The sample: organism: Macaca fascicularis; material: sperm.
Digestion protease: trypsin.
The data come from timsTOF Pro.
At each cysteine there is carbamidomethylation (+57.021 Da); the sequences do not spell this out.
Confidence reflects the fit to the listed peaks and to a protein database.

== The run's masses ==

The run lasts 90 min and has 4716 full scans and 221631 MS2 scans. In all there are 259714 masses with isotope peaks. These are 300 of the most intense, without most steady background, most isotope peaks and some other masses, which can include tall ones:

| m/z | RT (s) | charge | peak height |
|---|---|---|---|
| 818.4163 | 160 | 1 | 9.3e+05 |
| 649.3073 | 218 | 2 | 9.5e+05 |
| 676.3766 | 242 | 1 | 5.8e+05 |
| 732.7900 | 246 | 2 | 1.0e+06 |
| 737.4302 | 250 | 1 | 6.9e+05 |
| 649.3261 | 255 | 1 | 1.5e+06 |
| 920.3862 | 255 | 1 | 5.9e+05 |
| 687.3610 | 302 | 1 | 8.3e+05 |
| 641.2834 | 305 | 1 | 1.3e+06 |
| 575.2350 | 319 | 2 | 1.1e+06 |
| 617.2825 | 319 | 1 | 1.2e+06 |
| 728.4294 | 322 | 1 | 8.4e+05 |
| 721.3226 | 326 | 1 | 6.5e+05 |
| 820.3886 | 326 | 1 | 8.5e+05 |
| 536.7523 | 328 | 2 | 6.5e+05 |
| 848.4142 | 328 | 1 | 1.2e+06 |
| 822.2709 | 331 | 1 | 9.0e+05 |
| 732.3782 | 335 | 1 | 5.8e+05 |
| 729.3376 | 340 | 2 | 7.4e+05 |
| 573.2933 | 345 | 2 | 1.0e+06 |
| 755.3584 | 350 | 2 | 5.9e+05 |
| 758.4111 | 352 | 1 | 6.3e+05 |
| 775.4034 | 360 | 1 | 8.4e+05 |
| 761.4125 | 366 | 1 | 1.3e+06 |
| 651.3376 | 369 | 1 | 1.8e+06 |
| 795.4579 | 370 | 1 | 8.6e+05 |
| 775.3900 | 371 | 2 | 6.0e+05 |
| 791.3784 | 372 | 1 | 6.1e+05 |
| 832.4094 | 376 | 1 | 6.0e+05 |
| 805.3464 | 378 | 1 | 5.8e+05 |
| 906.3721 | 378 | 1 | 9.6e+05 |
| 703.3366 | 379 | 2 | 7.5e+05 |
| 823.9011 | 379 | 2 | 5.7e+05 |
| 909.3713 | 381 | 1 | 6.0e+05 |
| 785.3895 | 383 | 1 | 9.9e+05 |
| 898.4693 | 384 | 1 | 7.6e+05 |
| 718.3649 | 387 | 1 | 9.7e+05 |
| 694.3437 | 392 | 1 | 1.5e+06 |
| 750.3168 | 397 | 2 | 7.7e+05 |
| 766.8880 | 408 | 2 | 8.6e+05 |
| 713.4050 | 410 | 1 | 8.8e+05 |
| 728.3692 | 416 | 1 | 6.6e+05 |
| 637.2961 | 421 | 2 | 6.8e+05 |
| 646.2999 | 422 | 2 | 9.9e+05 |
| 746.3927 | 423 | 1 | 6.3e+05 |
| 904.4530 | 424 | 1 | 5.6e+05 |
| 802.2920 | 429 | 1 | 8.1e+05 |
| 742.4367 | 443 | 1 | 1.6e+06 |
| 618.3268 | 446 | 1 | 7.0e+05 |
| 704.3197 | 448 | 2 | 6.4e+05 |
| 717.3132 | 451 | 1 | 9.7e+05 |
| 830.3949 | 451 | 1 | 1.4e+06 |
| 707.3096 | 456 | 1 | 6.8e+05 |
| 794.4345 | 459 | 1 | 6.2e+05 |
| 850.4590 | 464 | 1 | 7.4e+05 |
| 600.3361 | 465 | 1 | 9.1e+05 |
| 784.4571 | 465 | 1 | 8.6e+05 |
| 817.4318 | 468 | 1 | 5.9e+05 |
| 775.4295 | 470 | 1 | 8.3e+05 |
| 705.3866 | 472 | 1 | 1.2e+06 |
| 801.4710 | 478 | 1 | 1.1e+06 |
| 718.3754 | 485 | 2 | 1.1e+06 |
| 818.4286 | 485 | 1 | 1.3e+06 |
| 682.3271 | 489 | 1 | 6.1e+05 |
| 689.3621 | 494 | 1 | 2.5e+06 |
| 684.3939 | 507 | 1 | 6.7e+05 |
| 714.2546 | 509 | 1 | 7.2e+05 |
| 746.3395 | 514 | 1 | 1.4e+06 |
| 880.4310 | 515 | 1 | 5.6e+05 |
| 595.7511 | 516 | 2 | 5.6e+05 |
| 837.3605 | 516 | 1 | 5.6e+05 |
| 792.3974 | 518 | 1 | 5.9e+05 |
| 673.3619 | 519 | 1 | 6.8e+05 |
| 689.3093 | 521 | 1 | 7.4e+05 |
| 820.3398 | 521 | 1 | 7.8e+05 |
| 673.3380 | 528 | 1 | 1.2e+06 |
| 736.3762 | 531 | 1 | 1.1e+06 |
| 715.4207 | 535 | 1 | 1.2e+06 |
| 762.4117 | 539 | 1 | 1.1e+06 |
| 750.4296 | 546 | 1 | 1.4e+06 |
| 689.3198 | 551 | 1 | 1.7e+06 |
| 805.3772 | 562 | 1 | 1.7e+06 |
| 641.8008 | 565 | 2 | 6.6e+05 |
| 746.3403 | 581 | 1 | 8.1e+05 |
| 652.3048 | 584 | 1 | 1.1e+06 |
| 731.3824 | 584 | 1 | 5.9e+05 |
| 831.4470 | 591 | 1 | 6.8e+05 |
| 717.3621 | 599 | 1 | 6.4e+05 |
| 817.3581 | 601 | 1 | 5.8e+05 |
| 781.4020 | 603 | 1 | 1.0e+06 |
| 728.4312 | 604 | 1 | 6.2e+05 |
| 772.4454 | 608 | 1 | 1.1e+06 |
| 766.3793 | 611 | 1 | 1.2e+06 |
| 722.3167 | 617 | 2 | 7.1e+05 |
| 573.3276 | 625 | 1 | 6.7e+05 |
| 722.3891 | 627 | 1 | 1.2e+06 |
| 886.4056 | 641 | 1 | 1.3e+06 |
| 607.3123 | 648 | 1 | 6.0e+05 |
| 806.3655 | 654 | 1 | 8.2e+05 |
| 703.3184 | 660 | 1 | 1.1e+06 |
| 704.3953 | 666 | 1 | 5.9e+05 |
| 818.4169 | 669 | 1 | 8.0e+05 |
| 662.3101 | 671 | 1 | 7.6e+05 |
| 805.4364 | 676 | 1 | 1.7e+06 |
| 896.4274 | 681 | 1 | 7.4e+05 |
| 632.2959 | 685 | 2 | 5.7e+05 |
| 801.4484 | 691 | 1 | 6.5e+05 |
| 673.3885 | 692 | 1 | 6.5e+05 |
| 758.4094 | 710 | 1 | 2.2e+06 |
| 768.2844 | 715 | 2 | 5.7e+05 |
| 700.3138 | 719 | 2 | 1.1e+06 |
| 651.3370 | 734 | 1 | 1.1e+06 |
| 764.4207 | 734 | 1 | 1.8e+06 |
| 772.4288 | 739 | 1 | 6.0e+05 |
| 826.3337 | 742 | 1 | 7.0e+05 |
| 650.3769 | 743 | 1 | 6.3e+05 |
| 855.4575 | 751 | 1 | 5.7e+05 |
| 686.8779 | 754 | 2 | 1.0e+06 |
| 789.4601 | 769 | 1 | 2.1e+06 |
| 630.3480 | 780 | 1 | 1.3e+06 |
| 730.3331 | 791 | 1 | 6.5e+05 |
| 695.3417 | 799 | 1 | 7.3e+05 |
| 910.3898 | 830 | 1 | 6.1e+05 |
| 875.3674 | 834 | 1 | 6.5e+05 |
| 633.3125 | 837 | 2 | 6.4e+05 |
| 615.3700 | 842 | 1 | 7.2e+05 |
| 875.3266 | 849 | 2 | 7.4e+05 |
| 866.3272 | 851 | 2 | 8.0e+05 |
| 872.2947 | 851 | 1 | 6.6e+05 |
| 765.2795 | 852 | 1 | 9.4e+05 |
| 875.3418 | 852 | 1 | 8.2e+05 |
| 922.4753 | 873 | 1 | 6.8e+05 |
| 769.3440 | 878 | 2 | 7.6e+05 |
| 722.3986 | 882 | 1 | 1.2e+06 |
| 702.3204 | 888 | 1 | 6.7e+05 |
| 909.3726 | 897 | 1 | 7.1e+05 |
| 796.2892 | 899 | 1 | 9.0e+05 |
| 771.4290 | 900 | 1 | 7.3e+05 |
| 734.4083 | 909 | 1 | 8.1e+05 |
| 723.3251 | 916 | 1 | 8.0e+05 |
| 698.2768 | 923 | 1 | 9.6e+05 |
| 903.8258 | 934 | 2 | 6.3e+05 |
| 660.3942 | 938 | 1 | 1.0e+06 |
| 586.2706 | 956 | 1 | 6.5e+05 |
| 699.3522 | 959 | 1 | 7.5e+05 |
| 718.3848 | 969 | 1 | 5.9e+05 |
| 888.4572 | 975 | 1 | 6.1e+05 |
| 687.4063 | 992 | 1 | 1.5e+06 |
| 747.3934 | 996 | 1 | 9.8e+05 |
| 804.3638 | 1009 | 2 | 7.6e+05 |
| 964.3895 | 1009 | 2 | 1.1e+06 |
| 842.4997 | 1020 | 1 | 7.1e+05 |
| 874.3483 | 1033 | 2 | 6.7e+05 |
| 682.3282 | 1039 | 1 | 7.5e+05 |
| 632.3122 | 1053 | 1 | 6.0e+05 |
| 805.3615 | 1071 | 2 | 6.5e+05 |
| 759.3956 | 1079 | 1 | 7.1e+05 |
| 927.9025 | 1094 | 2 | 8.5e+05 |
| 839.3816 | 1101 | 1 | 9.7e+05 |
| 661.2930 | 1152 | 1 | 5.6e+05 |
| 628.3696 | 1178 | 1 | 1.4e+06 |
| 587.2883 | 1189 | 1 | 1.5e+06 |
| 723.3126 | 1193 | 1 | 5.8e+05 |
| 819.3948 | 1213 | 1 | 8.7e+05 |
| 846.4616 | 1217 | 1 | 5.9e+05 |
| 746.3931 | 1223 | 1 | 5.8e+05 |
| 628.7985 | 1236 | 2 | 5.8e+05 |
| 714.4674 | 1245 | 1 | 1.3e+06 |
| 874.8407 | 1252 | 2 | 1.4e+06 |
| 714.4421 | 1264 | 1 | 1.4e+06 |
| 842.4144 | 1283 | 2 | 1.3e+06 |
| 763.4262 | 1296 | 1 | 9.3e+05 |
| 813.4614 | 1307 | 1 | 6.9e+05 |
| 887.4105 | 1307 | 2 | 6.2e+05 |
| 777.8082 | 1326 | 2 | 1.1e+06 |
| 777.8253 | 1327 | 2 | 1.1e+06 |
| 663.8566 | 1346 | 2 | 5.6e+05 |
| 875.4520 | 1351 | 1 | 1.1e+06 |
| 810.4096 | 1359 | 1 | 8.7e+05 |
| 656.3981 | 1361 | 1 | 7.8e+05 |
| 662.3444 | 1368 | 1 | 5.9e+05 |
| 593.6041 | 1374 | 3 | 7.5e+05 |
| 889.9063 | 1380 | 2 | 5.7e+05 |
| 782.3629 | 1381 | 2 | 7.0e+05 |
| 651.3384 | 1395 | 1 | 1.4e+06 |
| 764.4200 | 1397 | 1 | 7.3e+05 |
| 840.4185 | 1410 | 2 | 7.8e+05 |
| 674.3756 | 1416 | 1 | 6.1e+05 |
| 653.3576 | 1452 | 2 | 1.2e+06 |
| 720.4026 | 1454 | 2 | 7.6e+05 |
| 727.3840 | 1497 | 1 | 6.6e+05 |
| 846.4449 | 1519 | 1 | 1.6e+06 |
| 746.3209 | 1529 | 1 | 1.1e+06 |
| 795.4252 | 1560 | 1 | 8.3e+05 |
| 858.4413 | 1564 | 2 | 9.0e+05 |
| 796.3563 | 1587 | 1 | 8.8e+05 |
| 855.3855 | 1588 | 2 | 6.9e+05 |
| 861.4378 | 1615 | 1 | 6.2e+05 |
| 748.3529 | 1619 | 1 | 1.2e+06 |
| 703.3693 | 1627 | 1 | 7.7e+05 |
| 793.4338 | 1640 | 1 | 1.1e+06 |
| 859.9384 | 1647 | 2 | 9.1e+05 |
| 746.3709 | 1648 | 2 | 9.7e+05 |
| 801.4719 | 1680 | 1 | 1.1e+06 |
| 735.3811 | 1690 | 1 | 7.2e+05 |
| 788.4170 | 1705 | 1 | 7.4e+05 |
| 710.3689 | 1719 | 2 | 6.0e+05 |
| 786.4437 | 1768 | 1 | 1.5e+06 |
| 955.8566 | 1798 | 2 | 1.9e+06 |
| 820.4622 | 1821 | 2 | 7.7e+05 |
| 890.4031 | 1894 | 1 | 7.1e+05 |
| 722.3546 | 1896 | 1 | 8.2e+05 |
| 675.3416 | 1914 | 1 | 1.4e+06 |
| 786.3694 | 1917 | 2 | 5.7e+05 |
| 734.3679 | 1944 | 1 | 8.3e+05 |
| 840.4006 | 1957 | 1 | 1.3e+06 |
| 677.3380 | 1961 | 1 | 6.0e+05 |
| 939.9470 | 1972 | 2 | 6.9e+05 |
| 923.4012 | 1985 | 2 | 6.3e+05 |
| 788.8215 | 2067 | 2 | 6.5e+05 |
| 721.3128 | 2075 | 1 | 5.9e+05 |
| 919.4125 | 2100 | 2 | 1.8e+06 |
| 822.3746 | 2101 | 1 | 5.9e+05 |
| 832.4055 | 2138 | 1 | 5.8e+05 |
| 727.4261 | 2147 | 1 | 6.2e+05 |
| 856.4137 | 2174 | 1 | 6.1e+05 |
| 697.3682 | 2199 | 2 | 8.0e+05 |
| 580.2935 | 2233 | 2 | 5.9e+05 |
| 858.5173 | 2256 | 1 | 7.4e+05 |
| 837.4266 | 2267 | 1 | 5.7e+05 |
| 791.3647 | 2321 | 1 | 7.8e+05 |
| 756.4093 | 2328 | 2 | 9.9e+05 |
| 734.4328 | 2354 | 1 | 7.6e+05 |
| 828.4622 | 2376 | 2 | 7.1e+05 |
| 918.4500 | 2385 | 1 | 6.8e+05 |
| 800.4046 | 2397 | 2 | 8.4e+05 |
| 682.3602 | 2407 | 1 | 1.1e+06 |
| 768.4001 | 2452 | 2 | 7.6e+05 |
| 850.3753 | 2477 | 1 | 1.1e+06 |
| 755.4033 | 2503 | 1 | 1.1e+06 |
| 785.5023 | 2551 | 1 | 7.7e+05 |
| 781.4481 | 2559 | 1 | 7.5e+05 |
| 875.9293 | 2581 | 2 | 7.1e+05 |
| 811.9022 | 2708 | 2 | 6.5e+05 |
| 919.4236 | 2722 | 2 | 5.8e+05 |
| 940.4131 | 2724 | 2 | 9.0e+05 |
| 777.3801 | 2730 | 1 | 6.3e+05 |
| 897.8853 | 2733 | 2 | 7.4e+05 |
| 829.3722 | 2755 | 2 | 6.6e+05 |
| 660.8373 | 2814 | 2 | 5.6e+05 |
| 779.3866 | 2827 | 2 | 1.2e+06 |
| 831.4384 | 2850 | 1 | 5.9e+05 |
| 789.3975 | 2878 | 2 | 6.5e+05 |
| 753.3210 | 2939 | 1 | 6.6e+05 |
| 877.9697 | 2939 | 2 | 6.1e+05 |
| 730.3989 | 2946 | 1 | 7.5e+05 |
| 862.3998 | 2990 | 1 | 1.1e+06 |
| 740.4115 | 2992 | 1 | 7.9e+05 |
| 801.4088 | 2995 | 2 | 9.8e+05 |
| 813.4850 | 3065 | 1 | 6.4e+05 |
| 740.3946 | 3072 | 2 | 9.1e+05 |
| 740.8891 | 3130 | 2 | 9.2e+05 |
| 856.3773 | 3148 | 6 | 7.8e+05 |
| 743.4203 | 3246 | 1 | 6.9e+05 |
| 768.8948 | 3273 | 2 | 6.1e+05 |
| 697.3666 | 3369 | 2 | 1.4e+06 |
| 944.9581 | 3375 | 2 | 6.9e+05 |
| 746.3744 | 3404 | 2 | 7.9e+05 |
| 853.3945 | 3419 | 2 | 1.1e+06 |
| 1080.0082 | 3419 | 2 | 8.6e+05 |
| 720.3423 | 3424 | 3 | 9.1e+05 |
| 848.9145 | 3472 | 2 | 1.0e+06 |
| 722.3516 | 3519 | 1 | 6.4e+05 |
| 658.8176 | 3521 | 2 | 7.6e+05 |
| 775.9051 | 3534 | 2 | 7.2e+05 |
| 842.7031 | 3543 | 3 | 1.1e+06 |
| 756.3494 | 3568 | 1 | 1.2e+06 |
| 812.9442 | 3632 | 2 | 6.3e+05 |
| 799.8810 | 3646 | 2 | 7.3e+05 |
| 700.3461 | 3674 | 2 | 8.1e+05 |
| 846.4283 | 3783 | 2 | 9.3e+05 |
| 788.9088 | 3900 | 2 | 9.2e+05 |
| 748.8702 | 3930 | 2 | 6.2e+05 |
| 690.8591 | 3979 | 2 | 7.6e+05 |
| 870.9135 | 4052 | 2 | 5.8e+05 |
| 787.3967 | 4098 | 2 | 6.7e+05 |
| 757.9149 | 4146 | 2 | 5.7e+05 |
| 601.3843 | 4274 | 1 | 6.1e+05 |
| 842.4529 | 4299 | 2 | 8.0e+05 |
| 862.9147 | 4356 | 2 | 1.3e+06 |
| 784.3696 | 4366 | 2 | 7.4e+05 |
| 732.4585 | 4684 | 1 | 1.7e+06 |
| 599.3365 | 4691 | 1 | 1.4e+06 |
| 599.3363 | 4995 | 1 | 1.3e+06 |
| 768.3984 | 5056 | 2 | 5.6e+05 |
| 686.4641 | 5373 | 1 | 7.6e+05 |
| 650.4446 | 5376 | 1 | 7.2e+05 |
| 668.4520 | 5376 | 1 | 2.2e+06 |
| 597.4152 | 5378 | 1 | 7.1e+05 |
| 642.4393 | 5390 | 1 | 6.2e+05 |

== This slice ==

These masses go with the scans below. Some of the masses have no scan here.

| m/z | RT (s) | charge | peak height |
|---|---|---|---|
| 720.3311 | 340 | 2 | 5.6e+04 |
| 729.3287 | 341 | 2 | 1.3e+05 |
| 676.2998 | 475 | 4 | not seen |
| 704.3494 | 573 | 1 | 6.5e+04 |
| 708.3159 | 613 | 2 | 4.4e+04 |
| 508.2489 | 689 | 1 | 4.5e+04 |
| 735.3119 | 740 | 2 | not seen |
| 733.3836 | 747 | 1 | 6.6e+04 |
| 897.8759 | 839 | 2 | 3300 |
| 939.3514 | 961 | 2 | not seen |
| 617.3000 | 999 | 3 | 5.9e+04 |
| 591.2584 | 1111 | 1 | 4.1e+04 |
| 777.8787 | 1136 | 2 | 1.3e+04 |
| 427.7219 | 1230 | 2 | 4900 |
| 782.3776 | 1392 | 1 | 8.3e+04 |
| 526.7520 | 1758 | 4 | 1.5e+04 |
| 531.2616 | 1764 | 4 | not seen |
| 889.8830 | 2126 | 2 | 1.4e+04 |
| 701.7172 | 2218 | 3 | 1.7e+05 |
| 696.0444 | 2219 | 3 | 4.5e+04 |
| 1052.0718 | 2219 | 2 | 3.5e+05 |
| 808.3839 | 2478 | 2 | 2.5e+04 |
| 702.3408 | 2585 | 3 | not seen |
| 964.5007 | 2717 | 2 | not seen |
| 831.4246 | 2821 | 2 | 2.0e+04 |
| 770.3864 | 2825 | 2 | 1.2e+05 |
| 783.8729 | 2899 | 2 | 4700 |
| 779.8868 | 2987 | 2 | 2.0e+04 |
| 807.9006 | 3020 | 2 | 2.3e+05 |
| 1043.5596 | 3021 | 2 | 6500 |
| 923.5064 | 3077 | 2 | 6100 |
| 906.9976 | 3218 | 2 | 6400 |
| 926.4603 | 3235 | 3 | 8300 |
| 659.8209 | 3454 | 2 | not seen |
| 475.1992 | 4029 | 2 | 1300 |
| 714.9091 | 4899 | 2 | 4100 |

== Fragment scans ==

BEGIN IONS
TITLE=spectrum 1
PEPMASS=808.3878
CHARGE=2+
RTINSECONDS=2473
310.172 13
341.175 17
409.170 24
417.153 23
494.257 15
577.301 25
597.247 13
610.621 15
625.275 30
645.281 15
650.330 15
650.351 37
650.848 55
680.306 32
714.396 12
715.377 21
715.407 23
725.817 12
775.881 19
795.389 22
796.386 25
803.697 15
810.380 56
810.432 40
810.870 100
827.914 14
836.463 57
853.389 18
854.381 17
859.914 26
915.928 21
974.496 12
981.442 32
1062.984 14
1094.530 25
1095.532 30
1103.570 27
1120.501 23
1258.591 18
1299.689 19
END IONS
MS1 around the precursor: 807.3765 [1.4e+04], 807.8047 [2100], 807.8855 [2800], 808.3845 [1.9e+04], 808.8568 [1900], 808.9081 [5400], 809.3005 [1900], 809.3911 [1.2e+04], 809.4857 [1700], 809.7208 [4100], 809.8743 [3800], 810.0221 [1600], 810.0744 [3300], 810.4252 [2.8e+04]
Ranked matches: {"ISSAYLQDIEN[Deamidated]AYK": "75%"}
Peak annotations:
y(8)	981.442
y(9) 13C	1095.532
y(5)	625.275
y(9)	1094.530
y(7)	853.389
b(4)-H2O	341.175
y(2)	310.172
b(9)-NH3	974.496

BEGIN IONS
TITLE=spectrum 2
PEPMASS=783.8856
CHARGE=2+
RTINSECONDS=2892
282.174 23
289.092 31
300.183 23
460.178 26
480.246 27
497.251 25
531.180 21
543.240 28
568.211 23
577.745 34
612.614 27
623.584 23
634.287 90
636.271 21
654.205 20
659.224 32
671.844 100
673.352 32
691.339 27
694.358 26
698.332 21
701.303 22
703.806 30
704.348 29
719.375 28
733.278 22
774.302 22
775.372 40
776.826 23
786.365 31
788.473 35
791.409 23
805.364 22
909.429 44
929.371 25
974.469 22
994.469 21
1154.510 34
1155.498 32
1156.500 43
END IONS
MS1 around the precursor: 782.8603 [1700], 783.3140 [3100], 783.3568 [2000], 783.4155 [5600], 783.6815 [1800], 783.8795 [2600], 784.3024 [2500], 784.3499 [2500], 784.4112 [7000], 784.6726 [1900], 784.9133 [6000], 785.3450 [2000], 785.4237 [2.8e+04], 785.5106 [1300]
Ranked matches: {"VSIICQLCNANFK": "90%"}
Peak annotations:
precursor-NH3 2+	775.372
y(9)	1154.510
b(8)	974.469
y(8)	994.469

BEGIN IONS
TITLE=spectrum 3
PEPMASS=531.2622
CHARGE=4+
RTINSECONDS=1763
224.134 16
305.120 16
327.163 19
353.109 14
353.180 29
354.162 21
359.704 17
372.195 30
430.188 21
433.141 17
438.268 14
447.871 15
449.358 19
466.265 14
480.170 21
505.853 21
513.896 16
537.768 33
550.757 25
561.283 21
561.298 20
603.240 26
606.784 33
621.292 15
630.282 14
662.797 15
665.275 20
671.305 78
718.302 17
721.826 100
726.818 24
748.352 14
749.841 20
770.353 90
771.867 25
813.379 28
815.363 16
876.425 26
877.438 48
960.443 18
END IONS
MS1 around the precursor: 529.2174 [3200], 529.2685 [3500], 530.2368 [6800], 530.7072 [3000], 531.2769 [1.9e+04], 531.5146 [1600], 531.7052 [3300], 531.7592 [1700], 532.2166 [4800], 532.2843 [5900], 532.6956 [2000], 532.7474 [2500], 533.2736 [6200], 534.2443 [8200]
Ranked matches: {"QLELVPTENERPIHMCR": "90%"}
Peak annotations:
y(11) 2+	721.826
y(12) 2+	770.353
y(10) 2+	671.305
y(9) 2+	606.784
b(3)-H2O	353.180
y(6)	813.379
y(4)	603.240
y(14) 2+	876.425
b(3)-NH3	354.162
b(2)-H2O	224.134
y(12) 3+	513.896
y(10) 3+	447.871
y(10)-NH3 2+	662.797
b(4)-H2O	466.265

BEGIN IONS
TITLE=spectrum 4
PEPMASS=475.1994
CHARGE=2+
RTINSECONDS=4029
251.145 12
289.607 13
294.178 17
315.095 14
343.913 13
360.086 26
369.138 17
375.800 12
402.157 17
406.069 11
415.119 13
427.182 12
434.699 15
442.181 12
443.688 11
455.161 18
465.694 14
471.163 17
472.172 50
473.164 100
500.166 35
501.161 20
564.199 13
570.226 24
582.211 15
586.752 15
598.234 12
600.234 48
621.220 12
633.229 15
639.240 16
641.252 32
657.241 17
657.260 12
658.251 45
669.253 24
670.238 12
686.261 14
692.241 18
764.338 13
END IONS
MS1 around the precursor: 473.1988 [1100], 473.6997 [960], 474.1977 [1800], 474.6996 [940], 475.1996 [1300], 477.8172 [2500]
Ranked matches: unidentified

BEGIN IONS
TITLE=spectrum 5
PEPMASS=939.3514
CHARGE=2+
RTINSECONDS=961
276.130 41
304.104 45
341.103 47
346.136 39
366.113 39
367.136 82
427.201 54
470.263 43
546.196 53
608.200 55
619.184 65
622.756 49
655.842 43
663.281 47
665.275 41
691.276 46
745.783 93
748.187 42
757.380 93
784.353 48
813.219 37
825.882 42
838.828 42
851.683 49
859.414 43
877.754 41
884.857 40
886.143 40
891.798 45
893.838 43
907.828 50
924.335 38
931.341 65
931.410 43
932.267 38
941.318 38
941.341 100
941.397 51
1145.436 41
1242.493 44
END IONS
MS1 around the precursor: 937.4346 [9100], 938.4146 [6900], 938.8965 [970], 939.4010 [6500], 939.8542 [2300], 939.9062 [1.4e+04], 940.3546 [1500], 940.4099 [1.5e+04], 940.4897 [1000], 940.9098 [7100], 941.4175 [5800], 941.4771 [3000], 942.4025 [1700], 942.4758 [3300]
Ranked matches: {"SDWCSPSNCDEIHDR": "55%"}
Peak annotations:
y(3)	427.201
y(6)	784.353
y(10)	1242.493
y(11) 2+	665.275

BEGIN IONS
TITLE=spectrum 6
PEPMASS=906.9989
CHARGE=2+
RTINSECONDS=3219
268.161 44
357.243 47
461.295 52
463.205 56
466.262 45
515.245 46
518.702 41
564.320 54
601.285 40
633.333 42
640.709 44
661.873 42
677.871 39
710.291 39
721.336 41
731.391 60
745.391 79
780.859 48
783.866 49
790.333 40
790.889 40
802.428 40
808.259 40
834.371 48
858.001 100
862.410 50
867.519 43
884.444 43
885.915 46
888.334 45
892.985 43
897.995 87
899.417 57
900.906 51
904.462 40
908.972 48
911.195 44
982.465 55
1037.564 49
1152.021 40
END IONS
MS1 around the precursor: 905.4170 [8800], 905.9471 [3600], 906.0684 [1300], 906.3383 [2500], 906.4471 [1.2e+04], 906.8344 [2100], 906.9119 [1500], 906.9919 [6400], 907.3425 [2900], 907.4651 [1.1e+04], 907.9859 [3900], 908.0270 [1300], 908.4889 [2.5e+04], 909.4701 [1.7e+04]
Ranked matches: unidentified

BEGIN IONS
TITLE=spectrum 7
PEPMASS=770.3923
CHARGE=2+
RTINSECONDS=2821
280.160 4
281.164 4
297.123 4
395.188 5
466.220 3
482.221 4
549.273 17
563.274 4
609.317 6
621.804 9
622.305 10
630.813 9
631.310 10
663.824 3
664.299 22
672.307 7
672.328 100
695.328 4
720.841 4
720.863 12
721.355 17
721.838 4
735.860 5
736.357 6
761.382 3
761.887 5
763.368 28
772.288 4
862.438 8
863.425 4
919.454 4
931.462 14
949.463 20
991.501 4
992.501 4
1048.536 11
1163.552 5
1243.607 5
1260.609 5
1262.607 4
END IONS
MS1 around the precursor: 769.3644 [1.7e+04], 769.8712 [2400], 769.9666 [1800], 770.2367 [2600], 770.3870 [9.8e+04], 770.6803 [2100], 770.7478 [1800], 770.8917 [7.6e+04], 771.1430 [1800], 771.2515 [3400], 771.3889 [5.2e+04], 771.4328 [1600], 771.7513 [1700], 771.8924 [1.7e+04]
Ranked matches: unidentified

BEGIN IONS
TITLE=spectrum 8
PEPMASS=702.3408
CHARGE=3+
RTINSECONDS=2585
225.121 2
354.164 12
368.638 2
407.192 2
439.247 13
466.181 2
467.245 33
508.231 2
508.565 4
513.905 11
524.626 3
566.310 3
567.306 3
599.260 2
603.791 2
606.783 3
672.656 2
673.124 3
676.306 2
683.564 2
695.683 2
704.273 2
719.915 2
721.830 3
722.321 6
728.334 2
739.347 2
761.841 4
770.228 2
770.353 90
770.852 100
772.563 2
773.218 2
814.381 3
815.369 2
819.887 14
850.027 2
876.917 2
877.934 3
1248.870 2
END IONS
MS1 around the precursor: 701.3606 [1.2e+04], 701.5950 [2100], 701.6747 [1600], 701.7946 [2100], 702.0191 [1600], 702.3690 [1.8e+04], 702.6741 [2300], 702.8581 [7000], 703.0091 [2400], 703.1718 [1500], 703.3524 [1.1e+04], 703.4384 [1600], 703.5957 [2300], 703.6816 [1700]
Compared with scan 3, this peptide measures about 17.02 Da lighter. The peaks in common include scan 3's y(9) 2+, y(11) 2+ and y(12) 2+.
Ranked matches: {"[Gln->pyro-Glu]-QLELVPTENERPIHMCR": "99%"}
Peak annotations:
y(12) 2+ 13C	770.852
y(12) 2+	770.353
b(4)	467.245
y(13) 2+	819.887
b(3)	354.164
y(12)-NH3 2+	761.841
y(11) 2+	721.830
b(5)	566.310
y(9) 2+	606.783
y(3)	466.181
y(6) 2+	407.192
b(2)	225.121

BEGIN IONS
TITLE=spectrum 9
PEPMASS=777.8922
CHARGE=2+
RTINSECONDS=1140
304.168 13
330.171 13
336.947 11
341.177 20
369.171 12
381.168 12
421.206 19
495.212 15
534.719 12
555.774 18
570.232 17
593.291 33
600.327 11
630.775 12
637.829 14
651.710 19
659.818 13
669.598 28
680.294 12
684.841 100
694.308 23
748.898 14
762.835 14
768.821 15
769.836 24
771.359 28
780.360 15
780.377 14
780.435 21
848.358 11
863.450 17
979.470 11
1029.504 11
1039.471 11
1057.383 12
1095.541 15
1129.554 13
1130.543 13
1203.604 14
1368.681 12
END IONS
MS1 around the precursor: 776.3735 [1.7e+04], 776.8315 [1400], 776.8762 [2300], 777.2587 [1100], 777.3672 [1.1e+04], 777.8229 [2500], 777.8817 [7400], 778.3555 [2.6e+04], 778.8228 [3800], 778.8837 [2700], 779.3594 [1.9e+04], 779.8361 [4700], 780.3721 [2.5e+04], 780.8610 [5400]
Ranked matches: {"SVPAAEHSTITAWGK": "40%"}
Peak annotations:
y(13) 2+	684.841
y(8)	863.450
y(10)	1129.554
y(13)	1368.681

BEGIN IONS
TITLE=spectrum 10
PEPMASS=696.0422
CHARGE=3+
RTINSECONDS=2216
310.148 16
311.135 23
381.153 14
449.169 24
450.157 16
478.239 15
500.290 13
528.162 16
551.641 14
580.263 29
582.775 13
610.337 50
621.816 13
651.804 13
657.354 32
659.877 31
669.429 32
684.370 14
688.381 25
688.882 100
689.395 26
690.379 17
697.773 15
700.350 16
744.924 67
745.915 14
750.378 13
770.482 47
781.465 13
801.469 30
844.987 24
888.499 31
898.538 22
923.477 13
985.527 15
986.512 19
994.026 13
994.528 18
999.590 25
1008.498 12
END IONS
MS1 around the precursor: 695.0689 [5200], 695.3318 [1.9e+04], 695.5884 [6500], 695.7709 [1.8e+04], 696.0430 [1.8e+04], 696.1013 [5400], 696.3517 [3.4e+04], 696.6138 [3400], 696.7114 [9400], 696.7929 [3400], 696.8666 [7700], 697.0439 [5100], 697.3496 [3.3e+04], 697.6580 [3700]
Ranked matches: {"VN[Ammonia-loss]NSSLIGVGYTQTLRPGVK": "35%", "VNN[Ammonia-loss]SSLIGVGYTQTLRPGVK": "35%"}
The doubt is over which residue is modified.
Peak annotations, taking the likeliest candidate:
y(14) 2+	744.924
y(11) 2+	610.337
y(7)	770.482
y(6)	669.429
y(17) 2+	888.499
y(12) 2+	659.877
y(15) 2+	801.469
b(6)-H2O	580.263
y(9)	999.590
y(13) 2+	688.381
y(16) 2+	844.987
b(3)	311.135
y(8)	898.538
y(19) 2+ 13C	994.528
precursor-NH3 3+	690.379
y(19)-NH3 2+	985.527
y(19) 2+	994.026
b(8)-H2O	750.378
y(9) 2+	500.290

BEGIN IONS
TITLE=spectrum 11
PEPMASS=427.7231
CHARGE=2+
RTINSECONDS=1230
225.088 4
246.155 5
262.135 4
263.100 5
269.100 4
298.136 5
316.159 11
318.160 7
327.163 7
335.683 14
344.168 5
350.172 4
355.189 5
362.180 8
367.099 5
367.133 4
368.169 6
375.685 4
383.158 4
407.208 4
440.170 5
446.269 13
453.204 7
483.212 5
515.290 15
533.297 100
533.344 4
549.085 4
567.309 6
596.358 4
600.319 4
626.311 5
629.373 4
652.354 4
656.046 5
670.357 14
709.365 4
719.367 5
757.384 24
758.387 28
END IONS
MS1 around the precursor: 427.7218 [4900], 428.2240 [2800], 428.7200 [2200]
Ranked matches: {"PSHSISAR": "99%"}
Peak annotations:
y(5)	533.297
y(7)	757.384
y(5)-H2O	515.290
y(6)	670.357
y(6) 2+	335.683
y(4)	446.269
y(3)-NH3	316.159
y(6)-NH3 2+	327.163
y(2)	246.155
y(6)-H2O	652.354

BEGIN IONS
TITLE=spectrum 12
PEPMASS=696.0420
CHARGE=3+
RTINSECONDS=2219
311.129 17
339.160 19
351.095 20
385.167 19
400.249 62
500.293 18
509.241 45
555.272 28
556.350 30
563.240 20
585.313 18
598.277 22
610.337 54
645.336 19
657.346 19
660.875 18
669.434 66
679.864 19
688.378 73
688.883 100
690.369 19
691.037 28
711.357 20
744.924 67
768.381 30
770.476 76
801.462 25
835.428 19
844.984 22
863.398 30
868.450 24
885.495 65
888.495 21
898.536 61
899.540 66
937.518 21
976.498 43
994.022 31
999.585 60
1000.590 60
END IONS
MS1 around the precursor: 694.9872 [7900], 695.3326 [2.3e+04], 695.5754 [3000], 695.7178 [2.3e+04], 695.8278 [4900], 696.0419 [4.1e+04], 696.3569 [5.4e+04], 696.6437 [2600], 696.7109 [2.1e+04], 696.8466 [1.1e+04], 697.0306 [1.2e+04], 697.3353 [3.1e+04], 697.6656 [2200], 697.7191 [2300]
Ranked matches: {"VN[Ammonia-loss]NSSLIGVGYTQTLRPGVK": "35%", "VNN[Ammonia-loss]SSLIGVGYTQTLRPGVK": "35%"}
The doubt is over which residue is modified.
Peak annotations, taking the likeliest candidate:
y(13) 2+ 13C	688.883
y(7)	770.476
y(13) 2+	688.378
y(14) 2+	744.924
y(8) 13C	899.540
y(6)	669.434
y(4)	400.249
y(8)	898.536
y(9) 13C	1000.590
y(9)	999.585
y(11) 2+	610.337
y(19) 2+	994.022
b(8)	768.381
y(5)	556.350
y(15) 2+	801.462
b(6)	598.277
y(16) 2+	844.984
y(17) 2+	888.495
b(7)	711.357
b(16)-NH3 2+	835.428
y(13)-NH3 2+	679.864
precursor-NH3 3+	690.369
y(9) 2+	500.293
b(3)	311.129

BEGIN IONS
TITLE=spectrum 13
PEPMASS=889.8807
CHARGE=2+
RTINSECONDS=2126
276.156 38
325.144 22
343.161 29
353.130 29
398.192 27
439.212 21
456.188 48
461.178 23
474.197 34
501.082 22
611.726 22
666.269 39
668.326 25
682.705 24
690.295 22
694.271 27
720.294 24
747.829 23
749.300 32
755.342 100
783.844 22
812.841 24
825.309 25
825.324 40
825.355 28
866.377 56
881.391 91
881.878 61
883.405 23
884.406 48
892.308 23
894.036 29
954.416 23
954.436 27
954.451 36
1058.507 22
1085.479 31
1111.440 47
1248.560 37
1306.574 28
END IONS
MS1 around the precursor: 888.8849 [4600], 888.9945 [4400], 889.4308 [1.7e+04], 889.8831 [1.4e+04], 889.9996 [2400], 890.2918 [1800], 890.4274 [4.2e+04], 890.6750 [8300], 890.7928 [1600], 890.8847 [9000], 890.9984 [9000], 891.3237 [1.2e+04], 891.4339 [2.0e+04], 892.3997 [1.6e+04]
Ranked matches: {"PGSTMGYMAQSTQYEK": "99%"}
Peak annotations:
y(6)	755.342
precursor-NH3 2+	881.391
y(7)-NH3	866.377
b(5)-H2O	456.188
b(11)	1111.440
b(8)	825.324
y(2)	276.156
y(10)	1248.560
y(8)	954.451
b(5)	474.197
y(9)	1085.479
b(4)	343.161
b(7)	694.271
y(5)	668.326
y(14) 2+	812.841
y(7)	883.405
b(4)-H2O	325.144
y(3)	439.212

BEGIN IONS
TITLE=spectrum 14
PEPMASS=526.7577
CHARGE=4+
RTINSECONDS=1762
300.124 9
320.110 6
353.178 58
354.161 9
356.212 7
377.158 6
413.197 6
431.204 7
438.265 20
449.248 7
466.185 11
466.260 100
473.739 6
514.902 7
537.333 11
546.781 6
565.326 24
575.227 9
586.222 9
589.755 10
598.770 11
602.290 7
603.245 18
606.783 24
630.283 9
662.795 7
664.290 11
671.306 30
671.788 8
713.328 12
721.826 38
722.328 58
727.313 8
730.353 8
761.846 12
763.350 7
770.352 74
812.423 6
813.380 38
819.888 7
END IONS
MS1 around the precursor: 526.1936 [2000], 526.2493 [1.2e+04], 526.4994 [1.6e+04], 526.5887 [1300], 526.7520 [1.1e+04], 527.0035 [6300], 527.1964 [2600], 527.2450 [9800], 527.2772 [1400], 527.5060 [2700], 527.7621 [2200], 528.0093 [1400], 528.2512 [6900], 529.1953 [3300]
Compared with scan 3, this peptide measures about 18.02 Da lighter. Shared peaks include that scan's y(4), y(6), y(9) 2+, y(10) 2+, y(11) 2+ and y(12) 2+.
Ranked matches: {"QLE[Dehydrated]LVPTENERPIHMCR": "85%"}
Peak annotations:
b(4)	466.260
y(12) 2+	770.352
b(3)	353.178
y(11) 2+ 13C	722.328
y(11) 2+	721.826
y(6)	813.380
y(10) 2+	671.306
y(9) 2+	606.783
b(5)	565.326
a(4)	438.265
y(4)	603.245
y(12)-NH3 2+	761.846
a(5)	537.333
y(3)	466.185
y(4)-NH3	586.222
y(13) 2+	819.888
y(10)-NH3 2+	662.795

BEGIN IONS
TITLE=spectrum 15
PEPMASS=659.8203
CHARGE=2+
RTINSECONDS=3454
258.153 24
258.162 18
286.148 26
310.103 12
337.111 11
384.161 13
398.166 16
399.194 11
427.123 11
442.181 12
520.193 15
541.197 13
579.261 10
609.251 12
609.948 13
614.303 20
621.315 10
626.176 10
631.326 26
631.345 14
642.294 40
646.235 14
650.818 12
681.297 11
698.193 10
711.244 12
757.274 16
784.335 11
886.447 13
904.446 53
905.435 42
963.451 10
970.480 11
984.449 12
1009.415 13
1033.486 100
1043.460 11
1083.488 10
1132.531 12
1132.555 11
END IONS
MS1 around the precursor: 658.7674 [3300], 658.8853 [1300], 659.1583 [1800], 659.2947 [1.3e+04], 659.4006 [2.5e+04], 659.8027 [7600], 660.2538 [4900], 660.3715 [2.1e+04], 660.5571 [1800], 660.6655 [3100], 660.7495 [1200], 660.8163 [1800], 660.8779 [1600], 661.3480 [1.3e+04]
Ranked matches: {"WVESWNEQIK": "80%"}
Peak annotations:
y(8)	1033.486
y(7)	904.446
y(5)-NH3	614.303
a(2)	258.162
y(5)	631.345
y(7)-H2O	886.447
precursor-H2O 2+	650.818
y(9)	1132.555
b(6)-H2O	784.335

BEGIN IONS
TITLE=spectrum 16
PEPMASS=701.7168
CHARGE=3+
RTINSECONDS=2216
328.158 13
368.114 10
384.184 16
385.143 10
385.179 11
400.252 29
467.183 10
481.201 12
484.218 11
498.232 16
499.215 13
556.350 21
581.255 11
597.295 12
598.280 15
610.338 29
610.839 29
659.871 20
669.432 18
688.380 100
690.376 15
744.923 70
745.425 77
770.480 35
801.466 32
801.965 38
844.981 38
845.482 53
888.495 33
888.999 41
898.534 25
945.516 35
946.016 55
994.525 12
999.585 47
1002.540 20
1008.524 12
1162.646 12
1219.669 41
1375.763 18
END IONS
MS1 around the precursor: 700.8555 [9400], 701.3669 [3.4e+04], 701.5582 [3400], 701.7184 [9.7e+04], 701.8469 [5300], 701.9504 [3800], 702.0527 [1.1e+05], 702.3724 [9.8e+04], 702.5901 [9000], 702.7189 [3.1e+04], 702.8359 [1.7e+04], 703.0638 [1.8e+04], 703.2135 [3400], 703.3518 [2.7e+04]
Ranked matches: {"VNNSSLIGVGYTQTLRPGVK": "99%"}
Peak annotations:
y(13) 2+	688.380
y(14) 2+ 13C	745.425
y(14) 2+	744.923
y(18) 2+ 13C	946.016
y(16) 2+ 13C	845.482
y(9)	999.585
y(11)	1219.669
y(17) 2+ 13C	888.999
y(16) 2+	844.981
y(15) 2+ 13C	801.965
y(18) 2+	945.516
y(7)	770.480
y(17) 2+	888.495
y(15) 2+	801.466
y(11) 2+ 13C	610.839
y(11) 2+	610.338
y(4)	400.252
y(8)	898.534
y(5)	556.350
y(19) 2+	1002.540
y(12) 2+	659.871
y(13)	1375.763
y(6)	669.432
b(6)-NH3	598.280
b(3)	328.158
y(10)	1162.646
b(6)-H2O	597.295

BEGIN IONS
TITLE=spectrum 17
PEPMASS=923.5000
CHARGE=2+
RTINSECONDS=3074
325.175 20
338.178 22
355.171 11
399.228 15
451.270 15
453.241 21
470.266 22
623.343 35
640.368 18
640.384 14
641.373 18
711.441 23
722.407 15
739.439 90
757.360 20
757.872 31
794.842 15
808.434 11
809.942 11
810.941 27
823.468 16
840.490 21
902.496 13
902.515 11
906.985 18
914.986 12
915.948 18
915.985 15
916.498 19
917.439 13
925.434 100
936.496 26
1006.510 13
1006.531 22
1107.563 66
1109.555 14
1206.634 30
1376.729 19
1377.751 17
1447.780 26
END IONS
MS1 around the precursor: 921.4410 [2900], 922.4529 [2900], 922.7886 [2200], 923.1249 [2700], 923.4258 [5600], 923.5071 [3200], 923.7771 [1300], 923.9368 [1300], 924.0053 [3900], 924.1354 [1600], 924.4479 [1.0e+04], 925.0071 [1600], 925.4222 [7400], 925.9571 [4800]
Ranked matches: {"GAVK[Carbamyl]AGLVTAQENLLYR": "40%"}
Peak annotations:
b(8)	739.439
y(9)	1107.563
b(7)-NH3	623.343
y(10)	1206.634
y(13)	1447.780
a(8)	711.441
y(2)	338.178
y(8)	1006.531
b(5)	470.266
b(5)-NH3	453.241
b(9)	840.490
y(12)	1376.729
b(14)-H2O	1377.751
b(9)-NH3	823.468
b(8)-NH3	722.407
b(4)	399.228
y(3)	451.270
b(7)	640.384
precursor-NH3 2+	914.986
y(14) 2+	809.942

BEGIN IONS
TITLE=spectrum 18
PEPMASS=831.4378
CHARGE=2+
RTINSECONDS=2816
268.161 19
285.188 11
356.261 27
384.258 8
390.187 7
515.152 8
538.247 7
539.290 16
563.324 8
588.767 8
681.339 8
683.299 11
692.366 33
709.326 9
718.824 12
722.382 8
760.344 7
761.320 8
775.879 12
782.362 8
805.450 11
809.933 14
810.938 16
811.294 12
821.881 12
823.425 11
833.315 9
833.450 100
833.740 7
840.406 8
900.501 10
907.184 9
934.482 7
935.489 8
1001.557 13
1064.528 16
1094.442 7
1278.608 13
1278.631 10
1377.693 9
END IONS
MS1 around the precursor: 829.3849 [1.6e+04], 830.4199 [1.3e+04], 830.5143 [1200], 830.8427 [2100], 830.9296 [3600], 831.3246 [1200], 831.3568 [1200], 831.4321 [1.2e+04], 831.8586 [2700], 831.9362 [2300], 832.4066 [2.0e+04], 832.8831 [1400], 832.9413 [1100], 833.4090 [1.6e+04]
Ranked matches: {"K[Carbamyl]LVSQEEIEFIQR": "80%", "[Carbamyl]-KLVSQEEIEFIQR": "5%"}
The doubt is over which residue is modified.
Peak annotations, taking the likeliest candidate:
y(5)	692.366
a(3)	356.261
b(2)-NH3	268.161
y(6)	805.450
b(2)	285.188
y(10)	1278.631
y(11)	1377.693
b(7)-NH3	840.406
y(7) 13C	935.489
y(4)	563.324
b(3)	384.258
y(7)	934.482

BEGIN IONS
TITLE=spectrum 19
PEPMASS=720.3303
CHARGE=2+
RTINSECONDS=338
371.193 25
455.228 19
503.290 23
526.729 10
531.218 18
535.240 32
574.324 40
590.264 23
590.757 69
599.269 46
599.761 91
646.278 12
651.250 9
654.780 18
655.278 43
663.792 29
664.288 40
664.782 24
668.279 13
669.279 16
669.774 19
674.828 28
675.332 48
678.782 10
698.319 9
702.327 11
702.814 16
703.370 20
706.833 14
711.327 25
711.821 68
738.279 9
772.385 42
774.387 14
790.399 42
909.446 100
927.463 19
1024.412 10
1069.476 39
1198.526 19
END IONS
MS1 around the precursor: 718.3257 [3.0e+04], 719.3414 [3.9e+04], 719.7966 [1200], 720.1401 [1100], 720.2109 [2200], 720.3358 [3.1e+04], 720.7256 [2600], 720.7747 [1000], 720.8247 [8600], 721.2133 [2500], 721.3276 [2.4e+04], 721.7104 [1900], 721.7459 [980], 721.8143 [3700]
Ranked matches: {"LEQCHS[Dehydrated]EASLQR": "85%"}
Peak annotations:
y(8)	909.446
y(10)-NH3 2+	590.757
precursor-NH3 2+	711.821
y(10) 2+	599.269
y(11)-NH3 2+	655.278
y(7)	772.385
y(11) 2+ 13C	664.288
y(5)	574.324
y(9)	1069.476
y(9) 2+	535.240
y(11) 2+	663.792
precursor-H2O 2+	711.327
b(3)	371.193
y(4)	503.290
y(10)-H2O 2+	590.264
y(6)	703.370
y(8) 2+	455.228
b(4)	531.218
y(11)-H2O 2+	654.780
b(5)	668.279
b(9)	1024.412
y(9)-NH3 2+	526.729
b(5)-NH3	651.250

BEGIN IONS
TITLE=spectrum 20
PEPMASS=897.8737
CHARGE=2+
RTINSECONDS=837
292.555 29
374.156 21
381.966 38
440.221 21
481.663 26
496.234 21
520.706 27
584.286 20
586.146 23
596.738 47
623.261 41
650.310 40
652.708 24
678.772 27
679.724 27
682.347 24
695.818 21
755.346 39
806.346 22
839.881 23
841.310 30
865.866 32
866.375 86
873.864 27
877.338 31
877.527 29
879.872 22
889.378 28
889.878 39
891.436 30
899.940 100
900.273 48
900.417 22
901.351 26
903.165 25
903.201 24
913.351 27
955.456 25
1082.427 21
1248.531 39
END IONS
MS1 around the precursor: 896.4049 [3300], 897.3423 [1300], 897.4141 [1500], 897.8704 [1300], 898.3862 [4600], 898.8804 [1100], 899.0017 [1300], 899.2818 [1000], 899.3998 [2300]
Ranked matches: {"PGSTMGYM[Oxidation]AQSTQYEK": "30%", "PGSTM[Oxidation]GYMAQSTQYEK": "15%"}
The doubt is over which residue is modified.
Peak annotations, taking the likeliest candidate:
y(7)-NH3	866.375
y(5)-H2O	650.310
y(6)	755.346
precursor-NH3 2+ 13C	889.878
b(8)	841.310
precursor-NH3 2+	889.378

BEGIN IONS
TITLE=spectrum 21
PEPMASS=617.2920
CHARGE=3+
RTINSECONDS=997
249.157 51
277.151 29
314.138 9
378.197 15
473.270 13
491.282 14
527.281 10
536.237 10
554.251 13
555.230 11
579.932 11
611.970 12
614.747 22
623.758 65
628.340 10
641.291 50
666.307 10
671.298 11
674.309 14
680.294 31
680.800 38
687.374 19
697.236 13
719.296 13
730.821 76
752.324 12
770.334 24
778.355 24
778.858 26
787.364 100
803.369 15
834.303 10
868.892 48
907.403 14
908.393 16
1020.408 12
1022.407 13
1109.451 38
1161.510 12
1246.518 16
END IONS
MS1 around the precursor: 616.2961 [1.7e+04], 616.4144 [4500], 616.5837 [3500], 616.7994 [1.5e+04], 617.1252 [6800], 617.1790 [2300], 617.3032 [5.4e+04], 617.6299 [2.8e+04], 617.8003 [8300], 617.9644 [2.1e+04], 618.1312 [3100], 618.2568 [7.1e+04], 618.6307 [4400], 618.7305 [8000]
Ranked matches: unassigned

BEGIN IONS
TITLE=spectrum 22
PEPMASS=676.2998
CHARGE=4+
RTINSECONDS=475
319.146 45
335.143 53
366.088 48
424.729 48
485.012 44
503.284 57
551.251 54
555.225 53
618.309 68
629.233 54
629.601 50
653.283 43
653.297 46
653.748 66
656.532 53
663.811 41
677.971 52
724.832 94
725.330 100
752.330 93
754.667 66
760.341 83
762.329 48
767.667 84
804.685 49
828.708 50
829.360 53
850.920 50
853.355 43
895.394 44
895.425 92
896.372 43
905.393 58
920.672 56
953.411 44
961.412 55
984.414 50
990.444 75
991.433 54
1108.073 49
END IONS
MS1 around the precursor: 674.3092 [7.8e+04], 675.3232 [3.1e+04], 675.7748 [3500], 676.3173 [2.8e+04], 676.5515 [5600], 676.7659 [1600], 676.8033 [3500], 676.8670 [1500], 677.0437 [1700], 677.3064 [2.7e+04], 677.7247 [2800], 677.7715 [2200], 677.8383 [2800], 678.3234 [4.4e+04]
Ranked matches: {"TTAQHNLECQASQDKDQEDLQSR": "90%"}
Peak annotations:
y(12) 2+ 13C	725.330
y(12) 2+	724.832
b(8)	895.425
y(19) 3+	767.667
y(13) 2+	760.341
y(8)	990.444
y(5)	618.309
b(16)-H2O 2+	905.393
y(4)	503.284
y(9)-NH3 2+	551.251
b(6)	653.297
y(15)-H2O 2+	895.394

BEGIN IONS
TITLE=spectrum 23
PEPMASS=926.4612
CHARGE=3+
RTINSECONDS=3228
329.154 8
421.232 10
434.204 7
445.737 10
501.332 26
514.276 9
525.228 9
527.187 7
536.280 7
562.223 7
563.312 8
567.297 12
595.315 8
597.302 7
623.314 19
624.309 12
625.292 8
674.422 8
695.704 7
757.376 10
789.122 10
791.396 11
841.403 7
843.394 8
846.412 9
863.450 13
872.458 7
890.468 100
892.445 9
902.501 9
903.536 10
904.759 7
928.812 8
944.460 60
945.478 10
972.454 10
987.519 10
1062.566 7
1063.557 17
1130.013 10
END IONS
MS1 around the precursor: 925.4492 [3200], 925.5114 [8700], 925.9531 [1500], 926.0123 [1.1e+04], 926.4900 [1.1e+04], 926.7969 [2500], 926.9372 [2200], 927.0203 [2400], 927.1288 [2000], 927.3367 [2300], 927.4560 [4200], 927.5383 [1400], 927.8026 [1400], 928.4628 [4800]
Ranked matches: {"AAQGPPTPAVPPNTDVMACTQTALLQK": "90%"}
Peak annotations:
b(10)	890.468
y(17) 2+	944.460
y(4)	501.332
b(7)	623.314
y(10) 2+	567.297
y(11)-NH3 2+	624.309
b(9)	791.396
b(11)	987.519
internal PPNTD	525.228
a(7)	595.315
internal PPTPAV	563.312
y(9)	1062.566
b(10)-H2O	872.458

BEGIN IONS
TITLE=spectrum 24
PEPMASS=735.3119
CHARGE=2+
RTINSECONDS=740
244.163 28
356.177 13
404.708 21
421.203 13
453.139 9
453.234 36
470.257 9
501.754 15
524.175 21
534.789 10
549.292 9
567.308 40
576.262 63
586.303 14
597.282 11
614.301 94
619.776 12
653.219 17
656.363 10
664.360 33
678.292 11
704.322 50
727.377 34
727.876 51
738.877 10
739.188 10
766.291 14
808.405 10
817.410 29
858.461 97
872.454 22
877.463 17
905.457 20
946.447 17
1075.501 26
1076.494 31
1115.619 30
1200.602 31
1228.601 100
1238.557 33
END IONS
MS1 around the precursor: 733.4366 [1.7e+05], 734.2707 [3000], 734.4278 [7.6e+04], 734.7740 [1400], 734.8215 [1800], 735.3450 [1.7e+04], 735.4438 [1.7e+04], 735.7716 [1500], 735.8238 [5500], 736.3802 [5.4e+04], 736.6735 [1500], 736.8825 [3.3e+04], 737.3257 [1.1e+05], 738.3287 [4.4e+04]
Ranked matches: {"ACYEEIQSQADR": "99%"}
Peak annotations:
y(5)	576.262
y(6)	704.322
y(10)	1238.557
y(7)	817.410
y(9)	1075.501
b(4)	524.175
b(5)	653.219
y(8)	946.447
b(6)	766.291
y(10) 2+	619.776
internal CYE	453.139

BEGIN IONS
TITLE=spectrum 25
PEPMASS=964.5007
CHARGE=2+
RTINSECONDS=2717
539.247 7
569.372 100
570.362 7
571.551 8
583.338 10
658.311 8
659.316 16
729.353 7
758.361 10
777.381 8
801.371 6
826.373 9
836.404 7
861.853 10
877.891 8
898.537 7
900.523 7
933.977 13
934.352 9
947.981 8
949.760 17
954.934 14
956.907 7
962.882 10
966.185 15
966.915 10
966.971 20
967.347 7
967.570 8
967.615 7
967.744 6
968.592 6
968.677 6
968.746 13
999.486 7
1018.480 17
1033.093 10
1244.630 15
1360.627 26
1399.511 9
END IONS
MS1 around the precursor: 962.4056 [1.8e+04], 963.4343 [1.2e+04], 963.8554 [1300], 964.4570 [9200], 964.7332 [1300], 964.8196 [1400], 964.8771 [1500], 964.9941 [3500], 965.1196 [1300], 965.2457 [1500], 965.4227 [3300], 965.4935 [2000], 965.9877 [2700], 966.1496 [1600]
Ranked matches: {"MIMATNRPDTLDPALLR": "60%"}
Peak annotations:
y(5)	569.372
b(11)	1244.630
y(8)	898.537
b(7)-NH3	801.371

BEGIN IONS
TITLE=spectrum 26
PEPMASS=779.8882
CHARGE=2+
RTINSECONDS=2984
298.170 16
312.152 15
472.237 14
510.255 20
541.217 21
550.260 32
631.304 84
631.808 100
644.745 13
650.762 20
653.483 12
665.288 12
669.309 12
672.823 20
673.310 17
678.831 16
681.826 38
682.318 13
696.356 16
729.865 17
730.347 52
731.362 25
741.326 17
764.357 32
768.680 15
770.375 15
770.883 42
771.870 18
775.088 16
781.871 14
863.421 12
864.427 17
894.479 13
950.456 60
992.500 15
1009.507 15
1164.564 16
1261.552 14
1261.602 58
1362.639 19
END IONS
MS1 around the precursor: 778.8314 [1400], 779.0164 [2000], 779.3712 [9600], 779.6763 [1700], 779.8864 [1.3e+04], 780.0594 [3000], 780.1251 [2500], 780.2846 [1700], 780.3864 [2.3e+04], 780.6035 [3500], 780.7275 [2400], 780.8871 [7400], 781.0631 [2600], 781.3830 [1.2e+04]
Ranked matches: no confident match

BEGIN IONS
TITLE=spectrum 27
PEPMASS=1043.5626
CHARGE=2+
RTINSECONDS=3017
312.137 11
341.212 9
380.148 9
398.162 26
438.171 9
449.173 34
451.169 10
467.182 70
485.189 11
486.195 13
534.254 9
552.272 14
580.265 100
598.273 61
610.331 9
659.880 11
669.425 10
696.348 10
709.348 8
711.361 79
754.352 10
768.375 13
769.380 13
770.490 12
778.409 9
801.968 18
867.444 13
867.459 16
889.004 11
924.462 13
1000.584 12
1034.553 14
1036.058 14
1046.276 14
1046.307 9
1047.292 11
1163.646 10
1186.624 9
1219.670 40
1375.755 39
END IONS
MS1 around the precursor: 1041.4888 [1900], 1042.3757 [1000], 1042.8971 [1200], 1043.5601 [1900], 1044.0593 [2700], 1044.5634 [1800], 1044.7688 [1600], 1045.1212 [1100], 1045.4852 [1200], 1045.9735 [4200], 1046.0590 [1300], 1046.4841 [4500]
Ranked matches: {"VN[Ammonia-loss]NSSLIGVGYTQTLRPGVK": "20%", "VNN[Ammonia-loss]SSLIGVGYTQTLRPGVK": "20%"}
The doubt is over which residue is modified.
Peak annotations, taking the likeliest candidate:
b(6)-H2O	580.265
b(7)	711.361
b(5)-H2O	467.182
b(6)	598.273
y(11)	1219.670
y(13)	1375.755
b(4)	398.162
b(9)	867.459
precursor-H2O 2+	1034.553
b(10)	924.462
b(8)	768.375
y(7)	770.490
b(5)	485.189
y(12) 2+	659.880
y(6)	669.425
b(4)-H2O	380.148
y(11) 2+	610.331

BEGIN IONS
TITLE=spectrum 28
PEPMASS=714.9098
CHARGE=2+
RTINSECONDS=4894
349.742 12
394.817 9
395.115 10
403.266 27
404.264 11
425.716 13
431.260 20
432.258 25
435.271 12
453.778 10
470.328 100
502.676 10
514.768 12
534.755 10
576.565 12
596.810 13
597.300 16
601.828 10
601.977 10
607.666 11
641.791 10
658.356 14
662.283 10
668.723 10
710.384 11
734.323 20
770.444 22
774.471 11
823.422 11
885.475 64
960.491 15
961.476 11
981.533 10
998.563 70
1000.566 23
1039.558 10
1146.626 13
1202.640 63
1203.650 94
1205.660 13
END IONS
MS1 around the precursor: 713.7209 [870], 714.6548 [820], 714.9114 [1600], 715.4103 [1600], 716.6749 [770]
Ranked matches: {"IIGFLDNWPLLK": "90%"}
Peak annotations:
y(4)	470.328
y(8)	998.563
y(7)	885.475
y(10)	1202.640
a(4)	403.266
y(6)	770.444
b(4)	431.260
y(11) 2+	658.356
y(8)-NH3	981.533
y(10) 2+	601.828

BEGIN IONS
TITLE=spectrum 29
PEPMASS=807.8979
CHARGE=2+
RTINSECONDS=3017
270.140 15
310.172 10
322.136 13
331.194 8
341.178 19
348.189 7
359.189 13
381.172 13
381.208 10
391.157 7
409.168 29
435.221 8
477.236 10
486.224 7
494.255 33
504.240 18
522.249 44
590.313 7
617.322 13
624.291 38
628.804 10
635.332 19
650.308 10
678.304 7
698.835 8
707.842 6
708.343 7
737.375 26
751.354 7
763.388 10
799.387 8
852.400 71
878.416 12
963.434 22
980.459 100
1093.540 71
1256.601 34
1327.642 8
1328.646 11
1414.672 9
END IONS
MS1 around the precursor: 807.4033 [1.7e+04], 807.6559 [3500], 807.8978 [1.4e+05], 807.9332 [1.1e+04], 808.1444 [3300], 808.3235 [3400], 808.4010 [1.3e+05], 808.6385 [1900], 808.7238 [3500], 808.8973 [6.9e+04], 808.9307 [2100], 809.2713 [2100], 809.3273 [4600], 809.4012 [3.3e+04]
Ranked matches: {"ISSAYLQDIENAYK": "99%"}
Peak annotations:
y(8)	980.459
y(9)	1093.540
y(7)	852.400
b(5)	522.249
y(5)	624.291
y(10)	1256.601
a(5)	494.255
internal SSAY	409.168
y(6)	737.375
y(8)-NH3	963.434
b(6)	635.332
b(4)-H2O	341.178
b(5)-H2O	504.240
b(3)-H2O	270.140
internal SAY	322.136
b(6)-H2O	617.322
b(4)	359.189
b(8)	878.416
y(11) 13C	1328.646
y(10) 2+	628.804
y(3)	381.208
y(2)	310.172
b(7)	763.388
y(12)	1414.672
internal SAYL	435.221
precursor-NH3 2+	799.387
y(11)	1327.642
y(12)-H2O 2+	698.835
a(4)	331.194
y(12) 2+ 13C	708.343
y(13) 2+	751.354
internal AYL	348.189
y(12) 2+	707.842

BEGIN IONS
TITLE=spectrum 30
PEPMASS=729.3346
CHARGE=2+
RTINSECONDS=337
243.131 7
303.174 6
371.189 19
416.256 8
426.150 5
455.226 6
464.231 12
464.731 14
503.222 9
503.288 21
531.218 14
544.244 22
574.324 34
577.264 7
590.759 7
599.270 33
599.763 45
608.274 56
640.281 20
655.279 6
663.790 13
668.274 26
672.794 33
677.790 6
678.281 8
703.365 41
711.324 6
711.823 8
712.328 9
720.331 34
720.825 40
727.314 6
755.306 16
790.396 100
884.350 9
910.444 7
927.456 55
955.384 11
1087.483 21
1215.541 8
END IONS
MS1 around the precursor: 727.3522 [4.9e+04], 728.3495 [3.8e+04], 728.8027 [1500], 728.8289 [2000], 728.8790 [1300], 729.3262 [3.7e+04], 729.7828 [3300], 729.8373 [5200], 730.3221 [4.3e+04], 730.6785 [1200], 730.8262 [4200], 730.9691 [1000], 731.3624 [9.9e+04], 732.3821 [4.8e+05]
Compared with scan 19, the neutral mass is about 18.01 Da heavier. Recurring here: that scan's b(3), b(4), b(5), y(4), y(5) and y(6). Moved by the same mass, divided by the ion's charge: that scan's y(7) to 790.396, y(8) to 927.456, y(8) 2+ to 464.231, y(9) to 1087.483, y(9) 2+ to 544.244.
Ranked matches: {"LEQCHSEASLQR": "99%"}
Peak annotations:
y(7)	790.396
y(10) 2+	608.274
y(8)	927.456
y(10)-NH3 2+	599.763
y(6)	703.365
precursor-NH3 2+	720.825
y(5)	574.324
precursor-H2O 2+	720.331
y(11) 2+	672.794
y(10)-H2O 2+	599.270
b(5)	668.274
y(9) 2+	544.244
y(4)	503.288
y(9)	1087.483
a(5)	640.281
b(3)	371.189
b(6)	755.306
b(4)	531.218
y(8) 2+ 13C	464.731
y(11)-H2O 2+	663.790
y(8) 2+	464.231
b(8)	955.384
b(7)	884.350
a(4)	503.222
y(3)	416.256
y(10)	1215.541
b(2)	243.131
a(6)	727.314
y(8)-H2O 2+	455.226
y(2)	303.174
internal QCH	426.150

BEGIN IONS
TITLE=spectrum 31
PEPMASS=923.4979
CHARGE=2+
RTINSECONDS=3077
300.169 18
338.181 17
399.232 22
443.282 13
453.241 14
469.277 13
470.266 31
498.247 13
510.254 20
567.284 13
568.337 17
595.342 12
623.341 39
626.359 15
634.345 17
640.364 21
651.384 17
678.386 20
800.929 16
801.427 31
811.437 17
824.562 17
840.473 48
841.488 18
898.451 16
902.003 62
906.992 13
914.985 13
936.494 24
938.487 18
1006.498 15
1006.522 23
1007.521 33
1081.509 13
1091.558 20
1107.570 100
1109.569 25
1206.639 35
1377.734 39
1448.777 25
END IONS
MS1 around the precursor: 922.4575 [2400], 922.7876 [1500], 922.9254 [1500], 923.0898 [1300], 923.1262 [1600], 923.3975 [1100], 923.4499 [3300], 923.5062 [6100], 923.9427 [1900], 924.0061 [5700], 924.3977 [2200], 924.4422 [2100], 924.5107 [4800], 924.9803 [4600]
Ranked matches: {"GAVK[Carbamyl]AGLVTAQENLLYR": "35%"}
Peak annotations:
y(9)	1107.570
b(14)-H2O	1377.734
b(7)-NH3	623.341
y(10)	1206.639
b(5)	470.266
y(14)-NH3 2+	801.427
y(8)	1006.522
b(4)	399.232
y(5)	678.386
y(2)	338.181
y(14)-H2O 2+	800.929
b(5)-NH3	453.241
precursor-NH3 2+	914.985

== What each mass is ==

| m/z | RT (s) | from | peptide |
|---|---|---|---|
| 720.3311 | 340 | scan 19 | LEQCHS[Dehydrated]EASLQR |
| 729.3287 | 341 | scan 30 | LEQCHSEASLQR |
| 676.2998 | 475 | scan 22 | TTAQHNLECQASQDKDQEDLQSR |
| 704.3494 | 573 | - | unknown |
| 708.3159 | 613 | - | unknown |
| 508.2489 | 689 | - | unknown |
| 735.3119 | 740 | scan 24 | ACYEEIQSQADR |
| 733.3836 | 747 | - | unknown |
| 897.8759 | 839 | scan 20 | PGSTMGYM[Oxidation]AQSTQYEK (only a guess) |
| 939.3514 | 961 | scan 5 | SDWCSPSNCDEIHDR (uncertain) |
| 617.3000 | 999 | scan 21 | unknown |
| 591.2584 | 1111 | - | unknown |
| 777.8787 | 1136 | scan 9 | SVPAAEHSTITAWGK (only a guess) |
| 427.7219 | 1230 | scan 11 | PSHSISAR |
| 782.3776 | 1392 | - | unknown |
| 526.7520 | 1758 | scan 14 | QLE[Dehydrated]LVPTENERPIHMCR |
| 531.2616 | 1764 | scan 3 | QLELVPTENERPIHMCR |
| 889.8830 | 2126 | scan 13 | PGSTMGYMAQSTQYEK |
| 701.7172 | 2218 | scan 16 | VNNSSLIGVGYTQTLRPGVK |
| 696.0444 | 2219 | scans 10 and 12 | VN[Ammonia-loss]NSSLIGVGYTQTLRPGVK (only a guess) |
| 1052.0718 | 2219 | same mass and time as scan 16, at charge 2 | VNNSSLIGVGYTQTLRPGVK |
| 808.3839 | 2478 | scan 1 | ISSAYLQDIEN[Deamidated]AYK (uncertain) |
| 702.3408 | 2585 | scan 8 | [Gln->pyro-Glu]-QLELVPTENERPIHMCR |
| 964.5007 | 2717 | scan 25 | MIMATNRPDTLDPALLR (uncertain) |
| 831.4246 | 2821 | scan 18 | K[Carbamyl]LVSQEEIEFIQR (site uncertain) |
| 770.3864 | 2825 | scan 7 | unknown |
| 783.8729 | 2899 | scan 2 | VSIICQLCNANFK |
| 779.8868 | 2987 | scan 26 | unknown |
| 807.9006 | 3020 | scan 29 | ISSAYLQDIENAYK |
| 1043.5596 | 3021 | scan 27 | VN[Ammonia-loss]NSSLIGVGYTQTLRPGVK (only a guess) |
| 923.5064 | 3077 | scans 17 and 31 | GAVK[Carbamyl]AGLVTAQENLLYR (only a guess) |
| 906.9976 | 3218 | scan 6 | unknown |
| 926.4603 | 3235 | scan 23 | AAQGPPTPAVPPNTDVMACTQTALLQK |
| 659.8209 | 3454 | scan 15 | WVESWNEQIK (uncertain) |
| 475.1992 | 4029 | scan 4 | unknown |
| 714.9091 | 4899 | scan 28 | IIGFLDNWPLLK |